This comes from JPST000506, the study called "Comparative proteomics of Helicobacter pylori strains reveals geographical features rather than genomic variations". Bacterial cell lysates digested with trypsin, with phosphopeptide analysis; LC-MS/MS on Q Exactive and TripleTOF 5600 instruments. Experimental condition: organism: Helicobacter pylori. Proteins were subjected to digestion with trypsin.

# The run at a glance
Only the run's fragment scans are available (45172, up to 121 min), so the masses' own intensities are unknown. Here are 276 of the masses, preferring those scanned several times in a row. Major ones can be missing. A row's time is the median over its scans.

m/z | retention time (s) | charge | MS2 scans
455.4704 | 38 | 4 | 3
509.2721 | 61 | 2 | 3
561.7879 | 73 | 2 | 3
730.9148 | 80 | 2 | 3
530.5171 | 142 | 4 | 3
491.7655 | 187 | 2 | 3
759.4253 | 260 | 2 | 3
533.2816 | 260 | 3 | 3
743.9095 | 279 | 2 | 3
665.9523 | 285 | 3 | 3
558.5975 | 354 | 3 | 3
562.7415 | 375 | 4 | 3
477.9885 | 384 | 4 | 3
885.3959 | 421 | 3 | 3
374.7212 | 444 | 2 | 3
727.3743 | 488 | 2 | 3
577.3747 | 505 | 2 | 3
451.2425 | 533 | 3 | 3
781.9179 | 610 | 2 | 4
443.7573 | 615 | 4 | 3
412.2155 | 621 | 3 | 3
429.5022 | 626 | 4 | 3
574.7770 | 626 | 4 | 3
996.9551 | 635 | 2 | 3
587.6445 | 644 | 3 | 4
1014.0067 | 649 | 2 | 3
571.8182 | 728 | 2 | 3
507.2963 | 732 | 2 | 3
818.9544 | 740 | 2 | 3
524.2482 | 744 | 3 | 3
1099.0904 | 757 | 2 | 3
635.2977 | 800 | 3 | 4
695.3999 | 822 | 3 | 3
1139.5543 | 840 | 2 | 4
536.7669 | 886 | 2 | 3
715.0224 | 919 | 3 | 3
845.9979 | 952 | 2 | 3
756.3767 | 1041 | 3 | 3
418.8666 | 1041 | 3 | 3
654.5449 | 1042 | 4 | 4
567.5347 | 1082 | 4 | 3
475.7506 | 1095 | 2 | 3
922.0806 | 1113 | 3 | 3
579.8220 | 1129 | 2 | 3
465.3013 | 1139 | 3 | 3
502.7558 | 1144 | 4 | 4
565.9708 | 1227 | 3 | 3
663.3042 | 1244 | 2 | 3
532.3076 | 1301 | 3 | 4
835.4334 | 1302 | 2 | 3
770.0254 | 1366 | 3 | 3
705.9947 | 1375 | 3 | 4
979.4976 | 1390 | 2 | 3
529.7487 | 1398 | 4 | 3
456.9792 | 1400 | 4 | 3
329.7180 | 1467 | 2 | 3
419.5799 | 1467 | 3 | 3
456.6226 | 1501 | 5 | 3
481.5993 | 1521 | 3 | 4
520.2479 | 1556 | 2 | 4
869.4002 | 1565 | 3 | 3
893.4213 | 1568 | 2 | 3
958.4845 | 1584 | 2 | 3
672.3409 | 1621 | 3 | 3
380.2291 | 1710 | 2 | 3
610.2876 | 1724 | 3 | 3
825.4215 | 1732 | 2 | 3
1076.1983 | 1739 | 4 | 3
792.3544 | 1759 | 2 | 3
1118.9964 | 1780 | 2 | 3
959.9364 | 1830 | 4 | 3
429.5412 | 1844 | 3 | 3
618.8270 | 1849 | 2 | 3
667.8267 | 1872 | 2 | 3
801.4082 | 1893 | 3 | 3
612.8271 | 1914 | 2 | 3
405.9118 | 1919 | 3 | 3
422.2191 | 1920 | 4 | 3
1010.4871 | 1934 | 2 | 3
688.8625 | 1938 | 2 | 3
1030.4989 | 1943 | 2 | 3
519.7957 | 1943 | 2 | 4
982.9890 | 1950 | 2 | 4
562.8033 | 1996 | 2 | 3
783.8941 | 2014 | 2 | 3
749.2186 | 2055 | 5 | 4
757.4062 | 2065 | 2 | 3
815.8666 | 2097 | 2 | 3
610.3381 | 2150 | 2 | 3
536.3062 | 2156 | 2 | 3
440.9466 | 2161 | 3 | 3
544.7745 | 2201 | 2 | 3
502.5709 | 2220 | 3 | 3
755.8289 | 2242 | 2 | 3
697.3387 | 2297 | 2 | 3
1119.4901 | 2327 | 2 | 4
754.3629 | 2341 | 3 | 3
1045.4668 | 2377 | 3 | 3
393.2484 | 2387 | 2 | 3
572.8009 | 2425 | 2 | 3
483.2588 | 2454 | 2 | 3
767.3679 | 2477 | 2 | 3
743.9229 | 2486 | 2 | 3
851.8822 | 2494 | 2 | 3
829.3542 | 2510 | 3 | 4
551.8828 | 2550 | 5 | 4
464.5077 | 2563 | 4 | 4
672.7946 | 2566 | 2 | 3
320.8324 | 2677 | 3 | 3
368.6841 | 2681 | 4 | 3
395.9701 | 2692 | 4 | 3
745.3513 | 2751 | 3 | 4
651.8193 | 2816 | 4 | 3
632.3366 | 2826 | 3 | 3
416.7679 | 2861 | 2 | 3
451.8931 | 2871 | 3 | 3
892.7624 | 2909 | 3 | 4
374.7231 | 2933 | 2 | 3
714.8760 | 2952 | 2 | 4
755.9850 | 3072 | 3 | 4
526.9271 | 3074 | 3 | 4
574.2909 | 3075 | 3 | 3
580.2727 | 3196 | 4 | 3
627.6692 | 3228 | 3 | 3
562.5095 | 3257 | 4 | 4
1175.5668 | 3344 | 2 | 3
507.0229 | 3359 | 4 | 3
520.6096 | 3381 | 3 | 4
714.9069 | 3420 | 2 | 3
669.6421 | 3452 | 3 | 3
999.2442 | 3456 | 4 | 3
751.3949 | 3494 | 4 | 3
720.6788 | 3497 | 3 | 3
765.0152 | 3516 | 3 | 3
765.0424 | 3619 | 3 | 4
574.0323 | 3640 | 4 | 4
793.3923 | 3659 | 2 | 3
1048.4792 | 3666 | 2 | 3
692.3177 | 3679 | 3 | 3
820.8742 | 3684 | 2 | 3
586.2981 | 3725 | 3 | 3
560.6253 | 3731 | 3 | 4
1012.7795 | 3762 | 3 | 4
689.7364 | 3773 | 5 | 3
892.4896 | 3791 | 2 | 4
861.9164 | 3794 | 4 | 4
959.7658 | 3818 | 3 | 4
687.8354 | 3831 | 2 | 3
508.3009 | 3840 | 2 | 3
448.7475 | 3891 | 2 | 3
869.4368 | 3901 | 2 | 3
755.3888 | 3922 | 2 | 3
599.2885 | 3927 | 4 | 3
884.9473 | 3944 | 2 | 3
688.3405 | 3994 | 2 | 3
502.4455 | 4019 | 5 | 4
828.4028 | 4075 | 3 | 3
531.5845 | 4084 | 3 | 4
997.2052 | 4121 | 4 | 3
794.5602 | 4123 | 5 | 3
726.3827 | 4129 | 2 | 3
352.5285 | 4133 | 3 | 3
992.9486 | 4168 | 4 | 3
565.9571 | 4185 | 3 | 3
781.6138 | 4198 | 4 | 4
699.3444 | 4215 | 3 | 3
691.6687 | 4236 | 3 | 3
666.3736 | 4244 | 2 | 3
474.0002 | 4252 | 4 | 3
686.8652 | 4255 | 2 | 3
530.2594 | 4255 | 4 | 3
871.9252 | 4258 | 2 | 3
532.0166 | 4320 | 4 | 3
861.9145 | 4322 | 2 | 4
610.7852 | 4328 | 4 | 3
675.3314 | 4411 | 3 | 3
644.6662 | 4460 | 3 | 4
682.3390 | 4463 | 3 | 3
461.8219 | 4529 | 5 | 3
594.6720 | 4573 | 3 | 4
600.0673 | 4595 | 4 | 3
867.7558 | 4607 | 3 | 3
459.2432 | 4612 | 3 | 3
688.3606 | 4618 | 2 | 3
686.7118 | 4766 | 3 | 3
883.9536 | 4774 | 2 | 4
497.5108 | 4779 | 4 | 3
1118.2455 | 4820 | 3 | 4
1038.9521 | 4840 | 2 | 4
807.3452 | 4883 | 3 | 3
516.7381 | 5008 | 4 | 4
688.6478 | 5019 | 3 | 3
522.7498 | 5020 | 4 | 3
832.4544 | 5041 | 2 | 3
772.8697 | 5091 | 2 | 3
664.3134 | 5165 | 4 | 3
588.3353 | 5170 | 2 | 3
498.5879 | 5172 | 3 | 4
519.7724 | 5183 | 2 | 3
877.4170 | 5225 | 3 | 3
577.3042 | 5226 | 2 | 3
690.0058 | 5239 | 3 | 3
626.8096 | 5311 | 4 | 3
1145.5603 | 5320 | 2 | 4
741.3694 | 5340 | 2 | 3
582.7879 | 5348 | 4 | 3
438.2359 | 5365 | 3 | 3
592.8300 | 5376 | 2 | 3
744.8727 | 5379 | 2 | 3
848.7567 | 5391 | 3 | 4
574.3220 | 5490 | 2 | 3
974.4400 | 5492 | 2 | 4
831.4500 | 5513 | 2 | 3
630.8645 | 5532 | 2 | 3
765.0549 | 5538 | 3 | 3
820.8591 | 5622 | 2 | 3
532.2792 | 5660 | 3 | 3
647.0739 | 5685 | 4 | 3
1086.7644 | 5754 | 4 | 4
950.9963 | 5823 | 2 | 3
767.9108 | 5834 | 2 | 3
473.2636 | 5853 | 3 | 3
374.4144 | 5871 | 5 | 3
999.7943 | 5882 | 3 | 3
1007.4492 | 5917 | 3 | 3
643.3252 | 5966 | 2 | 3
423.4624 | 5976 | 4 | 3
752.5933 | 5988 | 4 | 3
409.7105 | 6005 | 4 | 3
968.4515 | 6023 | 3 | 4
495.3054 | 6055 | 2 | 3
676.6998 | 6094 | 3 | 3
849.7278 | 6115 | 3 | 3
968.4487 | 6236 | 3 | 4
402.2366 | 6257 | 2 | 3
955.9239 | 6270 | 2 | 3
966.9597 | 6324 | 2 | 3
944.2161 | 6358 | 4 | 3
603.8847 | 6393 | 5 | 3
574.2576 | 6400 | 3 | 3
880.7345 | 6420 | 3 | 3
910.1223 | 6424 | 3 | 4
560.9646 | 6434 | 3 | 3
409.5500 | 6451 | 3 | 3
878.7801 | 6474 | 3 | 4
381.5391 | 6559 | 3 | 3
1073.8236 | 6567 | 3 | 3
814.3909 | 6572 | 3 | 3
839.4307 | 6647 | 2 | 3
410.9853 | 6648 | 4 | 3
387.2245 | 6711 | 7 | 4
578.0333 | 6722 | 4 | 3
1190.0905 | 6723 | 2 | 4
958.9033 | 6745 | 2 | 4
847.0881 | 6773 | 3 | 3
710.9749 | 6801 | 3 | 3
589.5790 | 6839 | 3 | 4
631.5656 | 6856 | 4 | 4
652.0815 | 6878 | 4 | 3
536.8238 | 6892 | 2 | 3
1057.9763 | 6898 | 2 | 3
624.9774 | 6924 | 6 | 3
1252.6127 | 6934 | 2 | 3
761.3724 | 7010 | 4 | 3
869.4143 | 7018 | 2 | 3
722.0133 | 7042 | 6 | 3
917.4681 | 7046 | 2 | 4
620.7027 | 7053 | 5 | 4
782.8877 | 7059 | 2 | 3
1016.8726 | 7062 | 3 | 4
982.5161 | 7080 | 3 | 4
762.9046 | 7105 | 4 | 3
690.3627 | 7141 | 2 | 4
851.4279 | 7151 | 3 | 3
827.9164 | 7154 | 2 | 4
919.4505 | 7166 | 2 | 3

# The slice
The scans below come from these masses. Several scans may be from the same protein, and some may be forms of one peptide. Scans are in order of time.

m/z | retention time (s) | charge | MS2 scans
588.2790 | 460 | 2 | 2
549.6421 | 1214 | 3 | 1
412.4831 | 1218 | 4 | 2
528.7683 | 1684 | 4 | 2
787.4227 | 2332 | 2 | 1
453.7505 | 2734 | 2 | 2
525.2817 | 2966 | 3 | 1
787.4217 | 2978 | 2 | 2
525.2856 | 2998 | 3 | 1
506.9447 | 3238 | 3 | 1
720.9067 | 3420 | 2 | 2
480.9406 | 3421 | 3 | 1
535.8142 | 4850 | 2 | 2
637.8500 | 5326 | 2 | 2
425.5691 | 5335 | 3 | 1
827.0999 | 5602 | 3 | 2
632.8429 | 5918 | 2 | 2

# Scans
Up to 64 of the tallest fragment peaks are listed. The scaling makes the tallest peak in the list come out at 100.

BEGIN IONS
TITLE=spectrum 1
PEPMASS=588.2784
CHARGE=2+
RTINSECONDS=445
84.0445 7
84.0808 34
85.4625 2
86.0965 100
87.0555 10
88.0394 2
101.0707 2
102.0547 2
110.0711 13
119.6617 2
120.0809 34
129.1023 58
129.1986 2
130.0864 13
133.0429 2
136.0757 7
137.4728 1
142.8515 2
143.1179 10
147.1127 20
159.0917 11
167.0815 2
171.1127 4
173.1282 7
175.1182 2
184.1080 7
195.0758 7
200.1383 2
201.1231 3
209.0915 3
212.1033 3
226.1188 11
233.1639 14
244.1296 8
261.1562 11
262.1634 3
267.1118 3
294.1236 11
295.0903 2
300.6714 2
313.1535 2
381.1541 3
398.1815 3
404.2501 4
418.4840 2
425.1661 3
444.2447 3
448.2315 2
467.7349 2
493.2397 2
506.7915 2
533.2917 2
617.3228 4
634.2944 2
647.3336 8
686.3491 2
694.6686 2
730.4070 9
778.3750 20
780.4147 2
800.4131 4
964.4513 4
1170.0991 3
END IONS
Candidate: NPWMNESGIK
Match confidence: 0.99
Runners-up: -
From: Translation initiation factor IF-2 (infB, P55972)
Peak identities:
84.0445  immonium E-H2O
84.0808  immonium K-NH3
86.0965  immonium L/I
87.0555  a1
102.0547  immonium E
129.1023  y1-H2O
130.0864  y1-NH3
143.1179  internal GI-CO
147.1127  y1
159.0917  immonium W
171.1127  internal GI
184.1080  a2
195.0758  b2-NH3
212.1033  b2
381.1541  b3-NH3
398.1815  b3
404.2501  y4
533.2917  y5
647.3336  y6
778.3750  y7
964.4513  y8
Probable second peptide in the scan: LSDKLENINK (2+, m/z 587.33): b2 201.1231, y2 261.1562, b4 444.2447, y5 617.3228, y6 730.4070, b7 800.4131

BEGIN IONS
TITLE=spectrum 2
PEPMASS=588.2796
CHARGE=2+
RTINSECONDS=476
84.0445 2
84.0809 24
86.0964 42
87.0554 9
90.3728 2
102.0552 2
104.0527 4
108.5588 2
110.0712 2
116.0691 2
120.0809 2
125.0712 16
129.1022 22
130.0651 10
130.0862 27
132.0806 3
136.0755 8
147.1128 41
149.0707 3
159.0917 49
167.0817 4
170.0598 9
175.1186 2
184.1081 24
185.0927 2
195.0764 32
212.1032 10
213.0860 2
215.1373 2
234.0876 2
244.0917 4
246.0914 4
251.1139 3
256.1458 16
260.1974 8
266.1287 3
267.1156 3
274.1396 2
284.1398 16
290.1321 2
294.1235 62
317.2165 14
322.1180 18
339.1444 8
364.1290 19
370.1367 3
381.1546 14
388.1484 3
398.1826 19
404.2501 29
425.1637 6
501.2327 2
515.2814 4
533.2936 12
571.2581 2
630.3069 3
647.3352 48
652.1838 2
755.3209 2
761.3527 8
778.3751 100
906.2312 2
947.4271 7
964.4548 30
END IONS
Same precursor as scan 1. The peaks in common include scan 1's b2, b3, y1, y4, y5, y6, y7 and y8.
Candidate: NPWMNESGIK
Match confidence: 0.99
Runners-up: -
From: Translation initiation factor IF-2 (infB, P55972)
Peak identities:
84.0445  immonium E-H2O
84.0809  immonium K-NH3
86.0964  immonium L/I
87.0554  a1
102.0552  immonium E
104.0527  immonium M
129.1022  y1-H2O
130.0862  y1-NH3
147.1128  y1
159.0917  immonium W
184.1081  a2
195.0764  b2-NH3
212.1032  b2
244.0917  internal NE
246.0914  internal MN
256.1458  internal PW-CO
260.1974  y2
284.1398  internal PW
317.2165  y3
381.1546  b3-NH3
388.1484  internal NESG
398.1826  b3
404.2501  y4
515.2814  y5-H2O
533.2936  y5
630.3069  y6-NH3
647.3352  y6
761.3527  y7-NH3
778.3751  y7
947.4271  y8-NH3
964.4548  y8

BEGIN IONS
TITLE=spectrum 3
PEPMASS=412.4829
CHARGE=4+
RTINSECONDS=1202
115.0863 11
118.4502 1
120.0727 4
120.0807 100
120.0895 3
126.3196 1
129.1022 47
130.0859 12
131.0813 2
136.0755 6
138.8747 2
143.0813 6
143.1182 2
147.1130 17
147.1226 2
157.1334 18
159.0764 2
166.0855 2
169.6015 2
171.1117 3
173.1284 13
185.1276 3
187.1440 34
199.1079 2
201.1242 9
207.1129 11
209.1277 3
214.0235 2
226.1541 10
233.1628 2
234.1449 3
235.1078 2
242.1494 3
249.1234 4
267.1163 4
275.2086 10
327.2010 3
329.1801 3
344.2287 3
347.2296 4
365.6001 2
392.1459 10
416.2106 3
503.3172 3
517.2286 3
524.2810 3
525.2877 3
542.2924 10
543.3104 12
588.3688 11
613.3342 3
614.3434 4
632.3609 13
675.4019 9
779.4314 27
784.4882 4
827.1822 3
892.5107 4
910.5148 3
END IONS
Candidate: KPTQSAAAIFEDIKK
Match confidence: 0.99
Runners-up: -
From: Translation initiation factor IF-2 (infB, P55972)
Peak identities:
115.0863  internal AA-CO
120.0807  immonium F
129.1022  y1-H2O
130.0859  y1-NH3
131.0813  internal SA-CO
143.0813  internal AA
147.1130  y1
157.1334  internal AI-CO
159.0764  internal SA
171.1117  internal PT-CO
185.1276  internal AI
199.1079  internal PT
209.1277  b2-NH3
226.1541  b2
275.2086  y2
327.2010  b3
392.1459  internal FED
503.3172  y4
524.2810  b5-H2O
542.2924  b5
613.3342  b6
614.3434  y5-H2O
632.3609  y5
779.4314  y6
892.5107  y7

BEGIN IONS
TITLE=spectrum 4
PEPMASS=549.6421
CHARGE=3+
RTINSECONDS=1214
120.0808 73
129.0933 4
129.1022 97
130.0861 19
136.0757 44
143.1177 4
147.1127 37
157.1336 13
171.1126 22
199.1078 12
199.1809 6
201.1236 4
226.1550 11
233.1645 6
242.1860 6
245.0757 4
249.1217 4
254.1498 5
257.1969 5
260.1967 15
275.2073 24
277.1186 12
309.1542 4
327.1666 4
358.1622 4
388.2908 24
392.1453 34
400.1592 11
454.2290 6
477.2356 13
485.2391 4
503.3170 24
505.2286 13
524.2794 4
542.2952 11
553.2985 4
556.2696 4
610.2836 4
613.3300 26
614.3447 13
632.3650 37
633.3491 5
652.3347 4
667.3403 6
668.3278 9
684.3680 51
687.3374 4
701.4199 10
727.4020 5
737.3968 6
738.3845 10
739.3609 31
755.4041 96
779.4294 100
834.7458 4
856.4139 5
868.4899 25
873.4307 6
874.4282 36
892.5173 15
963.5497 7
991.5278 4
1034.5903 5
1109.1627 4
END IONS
The same neutral mass as scan 3, in a different charge state and at about the same time. Shared peaks include that scan's b5, b6, y1, y2, y4, y5, y6 and y7.
Candidate: KPTQSAAAIFEDIKK
Match confidence: 0.99
Runners-up: -
From: Translation initiation factor IF-2 (infB, P55972)
Peak identities:
120.0808  immonium F
129.1022  y1-H2O
130.0861  y1-NH3
147.1127  y1
171.1126  internal PT-CO
199.1078  internal PT
226.1550  b2
242.1860  internal IK
245.0757  internal ED
249.1217  internal FE-CO
257.1969  y2-H2O
275.2073  y2
277.1186  internal FE
309.1542  internal PTQ-H2O
327.1666  internal PTQ
358.1622  internal EDI
388.2908  y3
392.1453  internal FED
485.2391  internal PTQSA
503.3170  y4
505.2286  internal IFED
524.2794  b5-H2O
542.2952  b5
556.2696  internal PTQSAA
613.3300  b6
614.3447  y5-H2O
632.3650  y5
667.3403  b7-NH3
684.3680  b7
737.3968  b8-H2O
738.3845  b8-NH3
755.4041  b8
779.4294  y6
868.4899  b9
892.5173  y7
963.5497  y8
1034.5903  y9

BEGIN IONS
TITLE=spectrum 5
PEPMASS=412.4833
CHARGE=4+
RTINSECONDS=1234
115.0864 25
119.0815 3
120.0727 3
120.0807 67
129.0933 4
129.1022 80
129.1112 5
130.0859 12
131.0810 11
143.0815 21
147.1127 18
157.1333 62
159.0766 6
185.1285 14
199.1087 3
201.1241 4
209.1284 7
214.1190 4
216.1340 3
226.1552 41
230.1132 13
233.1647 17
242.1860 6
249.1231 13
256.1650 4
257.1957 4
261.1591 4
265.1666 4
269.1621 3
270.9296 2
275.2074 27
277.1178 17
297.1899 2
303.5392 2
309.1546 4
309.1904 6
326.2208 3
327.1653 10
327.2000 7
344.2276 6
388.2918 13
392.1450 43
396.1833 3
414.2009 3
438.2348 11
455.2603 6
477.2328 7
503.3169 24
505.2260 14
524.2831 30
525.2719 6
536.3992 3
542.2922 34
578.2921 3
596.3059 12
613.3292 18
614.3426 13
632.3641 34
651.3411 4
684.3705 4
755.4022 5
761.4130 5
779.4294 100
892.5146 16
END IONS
Same neutral mass as scan 4, at another charge and at about the same time. Shared peaks include scan 4's b8, y1, y2, y3, y4, y5, y6 and y7.
Candidate: KPTQSAAAIFEDIKK
Match confidence: 0.99
Runners-up: -
From: Translation initiation factor IF-2 (infB, P55972)
Peak identities:
115.0864  internal AA-CO
120.0807  immonium F
129.1022  y1-H2O
130.0859  y1-NH3
131.0810  internal SA-CO
143.0815  internal AA
147.1127  y1
157.1333  internal AI-CO
159.0766  internal SA
185.1285  internal AI
199.1087  internal PT
209.1284  b2-NH3
214.1190  internal AAA
226.1552  b2
230.1132  internal TQ
233.1647  internal IF-CO
242.1860  internal IK
249.1231  internal FE-CO
256.1650  internal AAI
257.1957  y2-H2O
261.1591  internal IF
275.2074  y2
277.1178  internal FE
309.1546  internal PTQ-H2O
309.1904  b3-H2O
327.1653  internal PTQ
327.2000  b3
388.2918  y3
392.1450  internal FED
414.2009  internal PTQS
438.2348  b4-NH3
455.2603  b4
503.3169  y4
505.2260  internal IFED
524.2831  b5-H2O
525.2719  b5-NH3
542.2922  b5
596.3059  b6-NH3
613.3292  b6
632.3641  y5
684.3705  b7
755.4022  b8
761.4130  y6-H2O
779.4294  y6
892.5146  y7

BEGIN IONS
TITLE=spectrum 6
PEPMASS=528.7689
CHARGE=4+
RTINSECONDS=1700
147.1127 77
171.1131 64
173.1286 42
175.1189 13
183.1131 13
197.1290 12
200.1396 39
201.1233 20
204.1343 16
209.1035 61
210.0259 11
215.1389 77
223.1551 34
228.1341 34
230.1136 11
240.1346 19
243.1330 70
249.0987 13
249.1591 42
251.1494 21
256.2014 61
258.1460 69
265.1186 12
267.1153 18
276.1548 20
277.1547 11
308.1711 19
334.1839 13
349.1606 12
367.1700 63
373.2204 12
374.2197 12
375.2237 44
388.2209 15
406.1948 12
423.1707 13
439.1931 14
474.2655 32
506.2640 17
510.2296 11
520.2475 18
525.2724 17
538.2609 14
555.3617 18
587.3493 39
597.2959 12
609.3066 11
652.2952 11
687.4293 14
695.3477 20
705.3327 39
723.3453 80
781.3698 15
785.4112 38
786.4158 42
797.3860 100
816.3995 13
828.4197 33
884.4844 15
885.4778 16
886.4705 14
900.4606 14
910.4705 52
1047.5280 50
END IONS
Candidate: VAHTEAGGITQHIGAYMVEK
Match confidence: 0.99
Runners-up: -
From: Translation initiation factor IF-2 (infB, P55972)
Peak identities:
147.1127  y1
171.1131  b2
228.1341  internal GGI
258.1460  y2-H2O
276.1548  y2
308.1711  b3
349.1606  internal TQH-H2O
367.1700  internal TQH
375.2237  y3
423.1707  internal GAYM
439.1931  internal AHTE
506.2640  y4
520.2475  b5-H2O
538.2609  b5
652.2952  y5-NH3
695.3477  a8
705.3327  b8-H2O
723.3453  b8
797.3860  y7
910.4705  y8
1047.5280  y9

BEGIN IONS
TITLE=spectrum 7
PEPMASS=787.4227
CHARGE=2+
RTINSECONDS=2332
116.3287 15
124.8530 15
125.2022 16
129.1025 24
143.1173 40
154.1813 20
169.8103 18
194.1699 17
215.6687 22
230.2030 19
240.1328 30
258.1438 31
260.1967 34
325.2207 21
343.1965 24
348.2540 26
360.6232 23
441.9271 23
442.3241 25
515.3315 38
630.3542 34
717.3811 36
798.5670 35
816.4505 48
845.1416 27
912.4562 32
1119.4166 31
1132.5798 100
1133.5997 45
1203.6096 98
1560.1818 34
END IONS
Candidate: VGTIAGC[Carbamidomethyl]VVSDGVIAR
Match confidence: 0.90
Runners-up: -
From: Translation initiation factor IF-2 (infB, P55972)
Peak identities:
129.1025  a2
240.1328  b3-H2O
258.1438  b3
343.1965  internal GTIA
515.3315  y5
630.3542  y6
717.3811  y7
816.4505  y8
1132.5798  y11
1203.6096  y12

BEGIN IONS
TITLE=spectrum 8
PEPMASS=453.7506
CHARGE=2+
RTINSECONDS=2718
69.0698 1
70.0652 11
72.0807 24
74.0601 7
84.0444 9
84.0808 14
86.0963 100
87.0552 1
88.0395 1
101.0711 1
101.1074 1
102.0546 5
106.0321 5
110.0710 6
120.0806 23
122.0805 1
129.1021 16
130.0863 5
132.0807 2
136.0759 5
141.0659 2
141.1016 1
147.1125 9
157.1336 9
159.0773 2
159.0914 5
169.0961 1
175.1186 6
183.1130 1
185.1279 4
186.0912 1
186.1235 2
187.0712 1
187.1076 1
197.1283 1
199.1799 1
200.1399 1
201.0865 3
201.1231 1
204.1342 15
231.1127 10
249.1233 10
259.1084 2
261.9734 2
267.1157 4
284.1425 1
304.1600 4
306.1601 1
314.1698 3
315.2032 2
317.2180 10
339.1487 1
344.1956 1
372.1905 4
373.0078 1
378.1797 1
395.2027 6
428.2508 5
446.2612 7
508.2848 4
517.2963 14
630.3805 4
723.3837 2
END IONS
Candidate: EFLAELGK
Match confidence: 0.99
Runners-up: -
From: Translation initiation factor IF-2 (infB, P55972)
Peak identities:
84.0444  immonium E-H2O
84.0808  immonium K-NH3
86.0963  immonium L/I
101.1074  immonium K
102.0546  a1
120.0806  immonium F
129.1021  y1-H2O
130.0863  y1-NH3
147.1125  y1
157.1336  internal LA-CO
185.1279  internal LA
186.1235  y2-H2O
187.1076  y2-NH3
201.0865  internal AE
204.1342  y2
249.1233  a2
259.1084  b2-H2O
314.1698  internal LAE
317.2180  y3
372.1905  b3-H2O
428.2508  y4-H2O
446.2612  y4
517.2963  y5
630.3805  y6

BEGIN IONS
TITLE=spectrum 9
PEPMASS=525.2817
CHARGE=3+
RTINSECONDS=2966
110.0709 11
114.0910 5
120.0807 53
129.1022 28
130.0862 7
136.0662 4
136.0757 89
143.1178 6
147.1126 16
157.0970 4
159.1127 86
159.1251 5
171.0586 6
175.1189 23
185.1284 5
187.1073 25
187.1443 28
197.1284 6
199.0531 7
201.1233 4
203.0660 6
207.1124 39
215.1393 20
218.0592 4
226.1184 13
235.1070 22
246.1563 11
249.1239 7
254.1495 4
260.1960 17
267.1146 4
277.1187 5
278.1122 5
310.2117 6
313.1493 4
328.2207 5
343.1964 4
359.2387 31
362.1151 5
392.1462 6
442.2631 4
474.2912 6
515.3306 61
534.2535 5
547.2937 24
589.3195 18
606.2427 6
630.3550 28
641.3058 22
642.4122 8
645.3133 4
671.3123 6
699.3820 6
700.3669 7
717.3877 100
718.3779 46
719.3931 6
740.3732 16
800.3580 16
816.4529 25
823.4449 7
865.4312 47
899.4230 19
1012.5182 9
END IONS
The same neutral mass as scan 7, in a different charge state, but 11 min later. The peaks in common include scan 7's y5, y6, y7 and y8.
Candidate: VGTIAGC[Carbamidomethyl]VVSDGVIAR
Match confidence: 0.99
Runners-up: -
From: Translation initiation factor IF-2 (infB, P55972)
Peak identities:
129.1022  a2
157.0970  b2
175.1189  y1
246.1563  y2
343.1964  internal GTIA
359.2387  y3
442.2631  b5
515.3306  y5
630.3550  y6
641.3058  b7-H2O
699.3820  y7-H2O
700.3669  y7-NH3
717.3877  y7
740.3732  b8-H2O
816.4529  y8

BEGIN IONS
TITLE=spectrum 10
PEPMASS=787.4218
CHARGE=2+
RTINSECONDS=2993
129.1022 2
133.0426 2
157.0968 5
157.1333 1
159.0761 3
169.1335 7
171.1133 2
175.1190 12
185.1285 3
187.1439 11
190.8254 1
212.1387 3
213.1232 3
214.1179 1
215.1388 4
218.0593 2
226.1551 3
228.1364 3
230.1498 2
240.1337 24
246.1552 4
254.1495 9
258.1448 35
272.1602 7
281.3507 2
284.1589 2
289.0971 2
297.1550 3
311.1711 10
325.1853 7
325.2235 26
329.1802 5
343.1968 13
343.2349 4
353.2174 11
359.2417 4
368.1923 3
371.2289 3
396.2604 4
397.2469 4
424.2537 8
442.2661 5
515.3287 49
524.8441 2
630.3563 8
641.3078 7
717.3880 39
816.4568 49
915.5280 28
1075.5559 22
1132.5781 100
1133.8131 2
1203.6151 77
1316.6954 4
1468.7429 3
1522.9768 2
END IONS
Same precursor as scan 7, but 11 min later. Recurring here: that scan's b3, y5, y6, y7, y8, y11 and y12.
Candidate: VGTIAGC[Carbamidomethyl]VVSDGVIAR
Match confidence: 0.99
Runners-up: -
From: Translation initiation factor IF-2 (infB, P55972)
Peak identities:
129.1022  a2
133.0426  immonium C(cam)
157.0968  b2
157.1333  internal IA-CO
159.0761  internal GT
175.1190  y1
185.1285  internal IA
187.1439  internal TI-CO
215.1388  internal TI
218.0593  internal GC[Carbamidomethyl]
230.1498  a3
240.1337  b3-H2O
246.1552  y2
254.1495  internal GTI-H2O
258.1448  b3
272.1602  internal GTI
289.0971  internal AGC[Carbamidomethyl]
343.1968  internal GTIA
343.2349  a4
353.2174  b4-H2O
359.2417  y3
371.2289  b4
424.2537  b5-H2O
442.2661  b5
515.3287  y5
630.3563  y6
641.3078  b7-H2O
717.3880  y7
816.4568  y8
915.5280  y9
1075.5559  y10
1132.5781  y11
1203.6151  y12
1316.6954  y13

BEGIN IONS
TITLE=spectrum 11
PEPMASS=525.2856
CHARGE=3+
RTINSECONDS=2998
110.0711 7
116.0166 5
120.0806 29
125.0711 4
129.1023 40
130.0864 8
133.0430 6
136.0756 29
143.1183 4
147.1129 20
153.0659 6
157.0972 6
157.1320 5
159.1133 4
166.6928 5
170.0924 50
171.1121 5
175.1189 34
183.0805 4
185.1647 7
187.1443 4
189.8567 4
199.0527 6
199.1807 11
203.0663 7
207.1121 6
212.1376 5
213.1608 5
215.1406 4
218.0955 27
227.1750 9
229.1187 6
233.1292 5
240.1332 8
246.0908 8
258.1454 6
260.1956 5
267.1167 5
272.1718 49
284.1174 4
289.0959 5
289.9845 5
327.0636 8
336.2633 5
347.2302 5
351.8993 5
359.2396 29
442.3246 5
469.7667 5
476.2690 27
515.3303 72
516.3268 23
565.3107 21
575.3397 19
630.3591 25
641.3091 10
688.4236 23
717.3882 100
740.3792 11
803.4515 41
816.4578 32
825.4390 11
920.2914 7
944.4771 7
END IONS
Same neutral mass as scan 7, at another charge, but 11 min later. Shared peaks include scan 7's b3, y5, y6, y7 and y8.
Candidate: VGTIAGC[Carbamidomethyl]VVSDGVIAR
Match confidence: 0.99
Runners-up: -
From: Translation initiation factor IF-2 (infB, P55972)
Peak identities:
129.1023  a2
133.0430  immonium C(cam)
157.0972  b2
175.1189  y1
240.1332  b3-H2O
258.1454  b3
289.0959  internal AGC[Carbamidomethyl]
359.2396  y3
515.3303  y5
630.3591  y6
641.3091  b7-H2O
717.3882  y7
740.3792  b8-H2O
816.4578  y8

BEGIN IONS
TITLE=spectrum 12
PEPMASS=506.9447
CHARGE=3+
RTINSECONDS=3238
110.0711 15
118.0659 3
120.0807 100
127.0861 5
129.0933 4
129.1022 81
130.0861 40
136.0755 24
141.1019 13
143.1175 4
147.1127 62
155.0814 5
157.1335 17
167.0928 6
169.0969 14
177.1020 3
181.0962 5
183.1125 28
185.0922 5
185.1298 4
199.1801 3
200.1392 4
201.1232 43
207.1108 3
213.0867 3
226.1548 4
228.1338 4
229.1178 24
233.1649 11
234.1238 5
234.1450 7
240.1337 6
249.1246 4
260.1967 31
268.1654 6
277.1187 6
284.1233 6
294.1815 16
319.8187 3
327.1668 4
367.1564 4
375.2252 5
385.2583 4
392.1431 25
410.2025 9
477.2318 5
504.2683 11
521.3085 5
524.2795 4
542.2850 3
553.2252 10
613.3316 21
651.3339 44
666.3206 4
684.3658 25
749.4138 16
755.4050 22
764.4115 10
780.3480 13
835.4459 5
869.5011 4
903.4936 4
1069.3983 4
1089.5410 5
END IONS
Against scan 3, this peptide measures about 128.09 Da lighter. Recurring here: scan 3's b2, b6 and y1. Moved by the same mass: that scan's y4 to 375.2252 (y3 here), y5 to 504.2683 (y4 here), y6 to 651.3339 (y5 here), y7 to 764.4115 (y6 here).
Candidate: KPTQSAAAIFEDIK
Match confidence: 0.99
Runners-up: -
From: Translation initiation factor IF-2 (infB, P55972)
Peak identities:
120.0807  immonium F
129.1022  y1-H2O
130.0861  y1-NH3
147.1127  y1
157.1335  internal AI-CO
185.1298  internal AI
201.1232  internal DI-CO
226.1548  b2
228.1338  b4 2+
229.1178  internal DI
249.1246  internal FE-CO
260.1967  y2
277.1187  internal FE
327.1668  internal PTQ
375.2252  y3
392.1431  internal FED
504.2683  y4
524.2795  b5-H2O
613.3316  b6
651.3339  y5
684.3658  b7
755.4050  b8
764.4115  y6
835.4459  y7

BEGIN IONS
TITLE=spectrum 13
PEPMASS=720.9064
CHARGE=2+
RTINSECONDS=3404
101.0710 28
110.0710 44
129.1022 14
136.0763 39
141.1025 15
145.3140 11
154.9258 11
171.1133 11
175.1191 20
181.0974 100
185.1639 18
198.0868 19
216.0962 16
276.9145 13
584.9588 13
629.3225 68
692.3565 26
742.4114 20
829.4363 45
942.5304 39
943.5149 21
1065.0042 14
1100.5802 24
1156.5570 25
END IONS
Candidate: VIQSAISIPEEVR
Match confidence: 0.99
Runners-up: -
From: a variant or close relative of Translation initiation factor IF-2 (infB, P55972)
Peak identities:
101.0710  immonium Q
175.1191  y1
185.1639  a2
629.3225  y5
742.4114  y6
829.4363  y7
942.5304  y8
1100.5802  y10

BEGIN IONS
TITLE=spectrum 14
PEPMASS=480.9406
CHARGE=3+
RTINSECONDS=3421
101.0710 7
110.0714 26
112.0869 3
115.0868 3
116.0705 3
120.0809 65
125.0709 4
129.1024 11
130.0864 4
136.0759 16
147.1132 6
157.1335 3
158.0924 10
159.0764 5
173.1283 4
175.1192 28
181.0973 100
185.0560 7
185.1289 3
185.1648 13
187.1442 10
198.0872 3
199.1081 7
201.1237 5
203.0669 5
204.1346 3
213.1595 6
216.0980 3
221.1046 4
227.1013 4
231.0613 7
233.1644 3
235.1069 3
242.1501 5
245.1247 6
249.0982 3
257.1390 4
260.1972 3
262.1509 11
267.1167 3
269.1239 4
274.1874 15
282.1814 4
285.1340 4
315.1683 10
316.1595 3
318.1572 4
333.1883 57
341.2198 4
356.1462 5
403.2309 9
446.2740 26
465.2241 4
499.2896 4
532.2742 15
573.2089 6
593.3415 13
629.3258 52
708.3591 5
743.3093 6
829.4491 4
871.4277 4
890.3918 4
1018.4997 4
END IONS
Same neutral mass as scan 13, in a different charge state and at about the same time. Recurring here: scan 13's y1, y5 and y7.
Candidate: VIQSAISIPEEVR
Match confidence: 0.99
Runners-up: -
From: a variant or close relative of Translation initiation factor IF-2 (infB, P55972)
Peak identities:
101.0710  immonium Q
112.0869  immonium R-NH3
158.0924  y1-NH3
175.1192  y1
185.1648  a2
213.1595  b2
274.1874  y2
315.1683  y5 2+
341.2198  b3
356.1462  internal PEE
403.2309  y3
499.2896  b5
532.2742  y4
629.3258  y5
829.4491  y7

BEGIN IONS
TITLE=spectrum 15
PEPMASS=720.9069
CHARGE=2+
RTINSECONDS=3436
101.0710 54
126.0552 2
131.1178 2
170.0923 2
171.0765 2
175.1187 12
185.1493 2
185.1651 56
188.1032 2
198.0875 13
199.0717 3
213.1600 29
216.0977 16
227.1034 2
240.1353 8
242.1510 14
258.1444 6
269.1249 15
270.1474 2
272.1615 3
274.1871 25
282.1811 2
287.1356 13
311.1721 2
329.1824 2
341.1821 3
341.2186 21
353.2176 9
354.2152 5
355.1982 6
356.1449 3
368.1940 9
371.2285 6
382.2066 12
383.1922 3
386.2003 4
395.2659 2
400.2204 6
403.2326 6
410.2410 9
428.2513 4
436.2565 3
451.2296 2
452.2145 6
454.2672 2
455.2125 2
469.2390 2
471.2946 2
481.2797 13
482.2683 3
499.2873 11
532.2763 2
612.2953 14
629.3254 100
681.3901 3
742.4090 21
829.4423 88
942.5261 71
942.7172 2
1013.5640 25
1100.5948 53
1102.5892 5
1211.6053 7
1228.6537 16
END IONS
Same neutral mass as scan 14, at another charge and at about the same time. Shared peaks include that scan's b3, b5, y1, y2, y3, y4, y5 and y7.
Candidate: VIQSAISIPEEVR
Match confidence: 0.99
Runners-up: -
From: a variant or close relative of Translation initiation factor IF-2 (infB, P55972)
Peak identities:
101.0710  immonium Q
175.1187  y1
185.1651  a2
188.1032  internal QS-CO
198.0875  internal QS-H2O
213.1600  b2
216.0977  internal QS
227.1034  internal PE
242.1510  internal IQ
269.1249  internal QSA-H2O
272.1615  internal SAI
274.1871  y2
287.1356  internal QSA
311.1721  internal IQS-H2O
329.1824  internal IQS
341.2186  b3
356.1449  internal PEE
386.2003  y3-NH3
400.2204  internal IQSA
403.2326  y3
410.2410  b4-H2O
428.2513  b4
455.2125  internal PEEV
471.2946  a5
481.2797  b5-H2O
499.2873  b5
532.2763  y4
612.2953  y5-NH3
629.3254  y5
681.3901  b7-H2O
742.4090  y6
829.4423  y7
942.5261  y8
1013.5640  y9
1100.5948  y10
1228.6537  y11

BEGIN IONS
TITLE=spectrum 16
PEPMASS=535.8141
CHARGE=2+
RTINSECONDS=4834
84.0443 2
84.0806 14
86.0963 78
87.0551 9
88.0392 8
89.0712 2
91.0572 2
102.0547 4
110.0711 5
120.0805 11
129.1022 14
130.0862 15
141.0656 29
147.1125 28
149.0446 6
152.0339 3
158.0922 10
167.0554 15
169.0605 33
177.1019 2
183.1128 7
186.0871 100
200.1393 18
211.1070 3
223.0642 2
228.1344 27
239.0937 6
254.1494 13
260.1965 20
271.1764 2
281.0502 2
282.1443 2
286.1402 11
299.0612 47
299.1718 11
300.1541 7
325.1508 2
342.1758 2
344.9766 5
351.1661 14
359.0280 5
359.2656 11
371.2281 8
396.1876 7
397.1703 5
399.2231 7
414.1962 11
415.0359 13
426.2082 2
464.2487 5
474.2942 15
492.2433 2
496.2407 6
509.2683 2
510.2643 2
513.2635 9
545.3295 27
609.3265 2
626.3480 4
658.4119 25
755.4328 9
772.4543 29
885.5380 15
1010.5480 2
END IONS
Candidate: ANLNLADVIK
Match confidence: 0.99
Runners-up: -
From: Translation initiation factor IF-2 (infB, P55972)
Peak identities:
84.0806  immonium K-NH3
86.0963  immonium L/I
87.0551  immonium N
88.0392  immonium D
129.1022  y1-H2O
130.0862  y1-NH3
147.1125  y1
158.0922  a2
169.0605  b2-NH3
186.0871  b2
200.1393  internal NL-CO
228.1344  internal NL
260.1965  y2
271.1764  a3
282.1443  b3-NH3
286.1402  internal ADV
299.1718  b3
300.1541  internal LAD
342.1758  internal NLN
359.2656  y3
396.1876  b4-NH3
399.2231  internal LADV
414.1962  internal NLAD
474.2942  y4
509.2683  b5-NH3
545.3295  y5
658.4119  y6
755.4328  y7-NH3
772.4543  y7
885.5380  y8

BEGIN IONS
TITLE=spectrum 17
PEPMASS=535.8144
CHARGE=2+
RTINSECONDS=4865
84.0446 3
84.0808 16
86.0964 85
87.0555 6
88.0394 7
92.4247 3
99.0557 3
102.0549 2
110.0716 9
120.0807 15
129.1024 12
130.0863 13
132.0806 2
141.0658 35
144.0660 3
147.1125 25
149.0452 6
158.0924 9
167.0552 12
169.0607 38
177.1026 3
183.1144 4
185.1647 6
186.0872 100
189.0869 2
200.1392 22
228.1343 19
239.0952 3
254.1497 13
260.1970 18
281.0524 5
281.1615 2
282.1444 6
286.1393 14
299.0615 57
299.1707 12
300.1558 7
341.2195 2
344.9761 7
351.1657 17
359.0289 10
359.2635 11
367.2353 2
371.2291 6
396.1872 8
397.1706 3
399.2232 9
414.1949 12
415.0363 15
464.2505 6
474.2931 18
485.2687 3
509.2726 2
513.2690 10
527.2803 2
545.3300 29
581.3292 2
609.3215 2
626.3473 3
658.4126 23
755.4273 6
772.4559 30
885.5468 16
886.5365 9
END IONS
The same precursor as scan 16. Shared peaks include scan 16's y1, y2, y3, y4, y5, y6, y7 and y8.
Candidate: ANLNLADVIK
Match confidence: 0.99
Runners-up: -
From: Translation initiation factor IF-2 (infB, P55972)
Peak identities:
84.0808  immonium K-NH3
86.0964  immonium L/I
87.0555  immonium N
88.0394  immonium D
129.1024  y1-H2O
130.0863  y1-NH3
147.1125  y1
158.0924  a2
169.0607  b2-NH3
186.0872  b2
200.1392  internal NL-CO
228.1343  internal NL
260.1970  y2
281.1615  b3-H2O
282.1444  b3-NH3
286.1393  internal ADV
299.1707  b3
300.1558  internal LAD
341.2195  internal LNL
359.2635  y3
396.1872  b4-NH3
399.2232  internal LADV
414.1949  internal NLAD
474.2931  y4
509.2726  b5-NH3
545.3300  y5
658.4126  y6
755.4273  y7-NH3
772.4559  y7
885.5468  y8

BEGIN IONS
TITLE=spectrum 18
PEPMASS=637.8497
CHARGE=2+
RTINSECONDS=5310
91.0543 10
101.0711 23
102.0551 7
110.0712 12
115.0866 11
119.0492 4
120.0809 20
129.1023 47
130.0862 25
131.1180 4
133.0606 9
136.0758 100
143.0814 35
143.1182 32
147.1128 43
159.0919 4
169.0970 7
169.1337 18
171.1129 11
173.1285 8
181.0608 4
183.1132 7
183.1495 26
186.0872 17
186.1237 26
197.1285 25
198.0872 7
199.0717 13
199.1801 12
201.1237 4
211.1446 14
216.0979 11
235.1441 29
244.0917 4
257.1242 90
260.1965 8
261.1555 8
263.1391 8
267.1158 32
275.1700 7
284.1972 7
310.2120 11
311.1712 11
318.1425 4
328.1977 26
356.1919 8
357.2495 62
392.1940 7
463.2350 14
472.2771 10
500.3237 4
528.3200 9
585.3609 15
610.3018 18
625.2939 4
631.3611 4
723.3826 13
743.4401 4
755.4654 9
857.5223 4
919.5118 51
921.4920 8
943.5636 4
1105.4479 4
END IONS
Candidate: AANVPVIFAMNK
Match confidence: 0.99
Runners-up: -
From: Translation initiation factor IF-2 (infB, P55972)
Peak identities:
115.0866  a2
120.0809  immonium F
129.1023  y1-H2O
130.0862  y1-NH3
143.0814  b2
147.1128  y1
257.1242  b3
261.1555  y2
310.2120  internal PVI
311.1712  internal NVP
328.1977  a4
356.1919  b4
392.1940  y3
463.2350  y4
528.3200  internal PVIFA
610.3018  y5
723.3826  y6
919.5118  y8

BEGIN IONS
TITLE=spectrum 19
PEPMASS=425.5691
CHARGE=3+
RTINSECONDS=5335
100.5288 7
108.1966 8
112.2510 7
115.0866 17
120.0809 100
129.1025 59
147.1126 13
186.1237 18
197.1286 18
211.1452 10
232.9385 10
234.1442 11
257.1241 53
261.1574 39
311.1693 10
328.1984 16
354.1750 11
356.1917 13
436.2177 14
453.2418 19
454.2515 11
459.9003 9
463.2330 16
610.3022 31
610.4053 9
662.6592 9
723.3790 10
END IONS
Same neutral mass as scan 18, in a different charge state and at about the same time. Recurring here: that scan's b3, b4, y1, y2, y4, y5 and y6.
Candidate: AANVPVIFAMNK
Match confidence: 0.99
Runners-up: -
From: Translation initiation factor IF-2 (infB, P55972)
Peak identities:
115.0866  a2
120.0809  immonium F
129.1025  y1-H2O
147.1126  y1
197.1286  internal VP
257.1241  b3
261.1574  y2
311.1693  internal NVP
328.1984  a4
356.1917  b4
436.2177  b5-NH3
453.2418  b5
463.2330  y4
610.3022  y5
723.3790  y6

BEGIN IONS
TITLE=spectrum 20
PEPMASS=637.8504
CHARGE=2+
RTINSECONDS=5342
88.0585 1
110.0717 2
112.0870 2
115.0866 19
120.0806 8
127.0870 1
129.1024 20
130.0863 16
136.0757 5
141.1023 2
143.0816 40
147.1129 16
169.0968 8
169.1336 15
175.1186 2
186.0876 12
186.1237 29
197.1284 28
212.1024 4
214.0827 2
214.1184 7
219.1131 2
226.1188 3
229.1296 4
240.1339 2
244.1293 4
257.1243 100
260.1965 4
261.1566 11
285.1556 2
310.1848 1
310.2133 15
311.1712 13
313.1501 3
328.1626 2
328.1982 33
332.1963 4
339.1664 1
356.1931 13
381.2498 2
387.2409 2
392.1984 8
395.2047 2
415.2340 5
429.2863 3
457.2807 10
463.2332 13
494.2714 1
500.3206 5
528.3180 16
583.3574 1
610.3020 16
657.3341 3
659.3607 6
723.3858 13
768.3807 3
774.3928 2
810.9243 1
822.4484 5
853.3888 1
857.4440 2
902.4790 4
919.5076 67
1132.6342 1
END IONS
Same neutral mass as scan 19, at another charge and at about the same time. Recurring here: that scan's b3, b4, y1, y2, y4, y5 and y6.
Candidate: AANVPVIFAMNK
Match confidence: 0.99
Runners-up: -
From: Translation initiation factor IF-2 (infB, P55972)
Peak identities:
115.0866  a2
120.0806  immonium F
129.1024  y1-H2O
130.0863  y1-NH3
143.0816  b2
147.1129  y1
169.1336  internal VP-CO
186.0876  internal AN
186.1237  internal NV-CO
197.1284  internal VP
214.1184  internal NV
219.1131  internal FA
229.1296  a3
244.1293  y2-NH3
257.1243  b3
261.1566  y2
285.1556  internal ANV
310.2133  internal PVI
311.1712  internal NVP
328.1982  a4
332.1963  internal IFA
339.1664  b4-NH3
356.1931  b4
392.1984  y3
457.2807  internal PVIF
463.2332  y4
528.3180  internal PVIFA
610.3020  y5
659.3607  internal PVIFAM
723.3858  y6
822.4484  y7
902.4790  y8-NH3
919.5076  y8

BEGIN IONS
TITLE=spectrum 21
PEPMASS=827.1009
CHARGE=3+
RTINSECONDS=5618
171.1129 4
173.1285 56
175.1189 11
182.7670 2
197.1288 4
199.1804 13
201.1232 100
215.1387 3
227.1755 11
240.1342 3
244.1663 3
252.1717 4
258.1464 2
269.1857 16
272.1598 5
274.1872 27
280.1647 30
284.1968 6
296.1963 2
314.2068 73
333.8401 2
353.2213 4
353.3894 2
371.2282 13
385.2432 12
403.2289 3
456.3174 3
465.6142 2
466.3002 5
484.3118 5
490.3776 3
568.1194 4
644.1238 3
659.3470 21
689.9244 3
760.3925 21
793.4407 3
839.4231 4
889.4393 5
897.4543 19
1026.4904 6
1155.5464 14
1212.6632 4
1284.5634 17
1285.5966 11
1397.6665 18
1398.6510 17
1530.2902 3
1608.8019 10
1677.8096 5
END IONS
Candidate: [Carbamidomethyl]-SLLLGLMSPIIEEEHTGQAEVR
Match confidence: 0.25
Runners-up: SLLLGLM[Carbamidomethyl]SPIIEEEHTGQAEVR (prob. 0.20); [Carbamidomethyl]-SILLGLMSPIIEEEHTGQAEVR (prob. 0.10)
From: Translation initiation factor IF-2 (infB, P55972), if the peptide is right
Peak identities for the leading candidate:
175.1189  y1
240.1342  b2-H2O
258.1464  b2
274.1872  y2
284.1968  internal LLG
353.2213  b3-H2O
371.2282  b3
403.2289  y3
456.3174  a4
466.3002  b4-H2O
484.3118  b4
659.3470  y6
760.3925  y7
897.4543  y8
1026.4904  y9
1155.5464  y10
1397.6665  y12
1677.8096  y15-NH3

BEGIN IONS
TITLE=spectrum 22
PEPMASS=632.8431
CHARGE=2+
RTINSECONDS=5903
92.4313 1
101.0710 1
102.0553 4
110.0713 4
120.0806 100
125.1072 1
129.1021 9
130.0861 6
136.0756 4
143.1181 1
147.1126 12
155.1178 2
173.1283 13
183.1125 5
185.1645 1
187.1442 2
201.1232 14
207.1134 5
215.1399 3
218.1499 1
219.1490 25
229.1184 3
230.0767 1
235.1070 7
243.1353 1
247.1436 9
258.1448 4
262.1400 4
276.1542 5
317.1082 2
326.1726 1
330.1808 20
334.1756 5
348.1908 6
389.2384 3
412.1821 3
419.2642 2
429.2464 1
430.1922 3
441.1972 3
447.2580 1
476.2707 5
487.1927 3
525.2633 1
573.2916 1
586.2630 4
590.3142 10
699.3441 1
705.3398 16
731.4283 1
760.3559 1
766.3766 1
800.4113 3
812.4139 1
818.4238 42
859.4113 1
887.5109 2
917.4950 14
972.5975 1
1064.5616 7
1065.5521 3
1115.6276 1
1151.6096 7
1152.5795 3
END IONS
Candidate: LSFVLDNSLEK
Match confidence: 0.99
Runners-up: -
From: Ribosome-binding factor A (rbfA, A0A2T6TJK0)
Peak identities:
102.0553  immonium E
120.0806  immonium F
129.1021  y1-H2O
130.0861  y1-NH3
147.1126  y1
173.1283  a2
183.1125  b2-H2O
201.1232  b2
207.1134  internal SF-CO
215.1399  internal LE-CO
219.1490  internal FV-CO
229.1184  internal LD
230.0767  internal DN
235.1070  internal SF
243.1353  internal LE
247.1436  internal FV
258.1448  y2-H2O
276.1542  y2
317.1082  internal DNS
330.1808  b3-H2O
334.1756  internal SFV
348.1908  b3
389.2384  y3
419.2642  a4
429.2464  b4-H2O
430.1922  internal LDNS
447.2580  b4
476.2707  y4
573.2916  y5-NH3
590.3142  y5
705.3398  y6
800.4113  y7-H2O
818.4238  y7
859.4113  b8-NH3
917.4950  y8
1064.5616  y9

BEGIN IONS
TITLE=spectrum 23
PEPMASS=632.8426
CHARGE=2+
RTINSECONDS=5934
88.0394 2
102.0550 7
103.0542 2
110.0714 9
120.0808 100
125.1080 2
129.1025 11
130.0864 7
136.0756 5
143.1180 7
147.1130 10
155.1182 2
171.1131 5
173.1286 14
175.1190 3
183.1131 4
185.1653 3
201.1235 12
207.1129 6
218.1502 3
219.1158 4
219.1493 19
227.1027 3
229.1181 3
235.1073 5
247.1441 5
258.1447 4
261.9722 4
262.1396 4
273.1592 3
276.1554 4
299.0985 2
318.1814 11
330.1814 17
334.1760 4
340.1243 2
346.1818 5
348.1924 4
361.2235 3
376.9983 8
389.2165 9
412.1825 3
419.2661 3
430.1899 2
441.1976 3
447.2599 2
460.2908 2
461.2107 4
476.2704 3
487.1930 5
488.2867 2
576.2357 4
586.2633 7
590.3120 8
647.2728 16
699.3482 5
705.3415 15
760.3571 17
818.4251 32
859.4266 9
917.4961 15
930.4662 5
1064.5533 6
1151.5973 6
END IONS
Same precursor as scan 22. Shared peaks include scan 22's y1, y2, y4, y5, y6, y7, y8 and y9.
Candidate: LSFVLDNSLEK
Match confidence: 0.99
Runners-up: -
From: Ribosome-binding factor A (rbfA, A0A2T6TJK0)
Peak identities:
88.0394  immonium D
102.0550  immonium E
120.0808  immonium F
129.1025  y1-H2O
130.0864  y1-NH3
147.1130  y1
173.1286  a2
183.1131  b2-H2O
201.1235  b2
207.1129  internal SF-CO
219.1493  internal FV-CO
229.1181  internal LD
235.1073  internal SF
247.1441  internal FV
258.1447  y2-H2O
276.1554  y2
330.1814  b3-H2O
334.1760  internal SFV
348.1924  b3
419.2661  a4
430.1899  internal LDNS
447.2599  b4
476.2704  y4
590.3120  y5
705.3415  y6
818.4251  y7
859.4266  b8-NH3
917.4961  y8
1064.5533  y9
1151.5973  y10
Probable second peptide in the scan: DSHFVILAEDGNTFEAK (3+, m/z 631.64): y2 218.1502, b3 340.1243, b4 487.1930, b5 586.2633, b6 699.3482

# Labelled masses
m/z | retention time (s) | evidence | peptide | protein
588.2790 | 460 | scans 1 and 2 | NPWMNESGIK | infB
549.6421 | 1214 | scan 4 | KPTQSAAAIFEDIKK | infB
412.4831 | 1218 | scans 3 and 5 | KPTQSAAAIFEDIKK | infB
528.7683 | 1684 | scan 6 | VAHTEAGGITQHIGAYMVEK | infB
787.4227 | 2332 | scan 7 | VGTIAGC[Carbamidomethyl]VVSDGVIAR | infB
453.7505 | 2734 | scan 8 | EFLAELGK | infB
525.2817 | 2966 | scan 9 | VGTIAGC[Carbamidomethyl]VVSDGVIAR | infB
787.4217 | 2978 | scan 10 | VGTIAGC[Carbamidomethyl]VVSDGVIAR | infB
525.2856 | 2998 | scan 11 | VGTIAGC[Carbamidomethyl]VVSDGVIAR | infB
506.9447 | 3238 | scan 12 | KPTQSAAAIFEDIK | infB
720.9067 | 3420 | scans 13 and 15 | VIQSAISIPEEVR | a variant or close relative of infB
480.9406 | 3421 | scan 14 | VIQSAISIPEEVR | a variant or close relative of infB
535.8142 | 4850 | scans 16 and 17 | ANLNLADVIK | infB
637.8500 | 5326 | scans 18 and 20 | AANVPVIFAMNK | infB
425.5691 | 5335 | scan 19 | AANVPVIFAMNK | infB
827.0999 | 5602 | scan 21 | [Carbamidomethyl]-SLLLGLMSPIIEEEHTGQAEVR (only a guess) | infB, if the peptide is right
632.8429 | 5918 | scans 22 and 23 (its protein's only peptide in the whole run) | LSFVLDNSLEK | rbfA (rests on one peptide)

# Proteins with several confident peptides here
- Scans 1, 2, 3, 4, 5, 6, 7, 8, 9, 10, 11, 12, 13, 14, 15, 16, 17, 18, 19 and 20: 9 peptides of Translation initiation factor IF-2 (infB, P55972) or of its close relatives. Scan 21 may belong here too.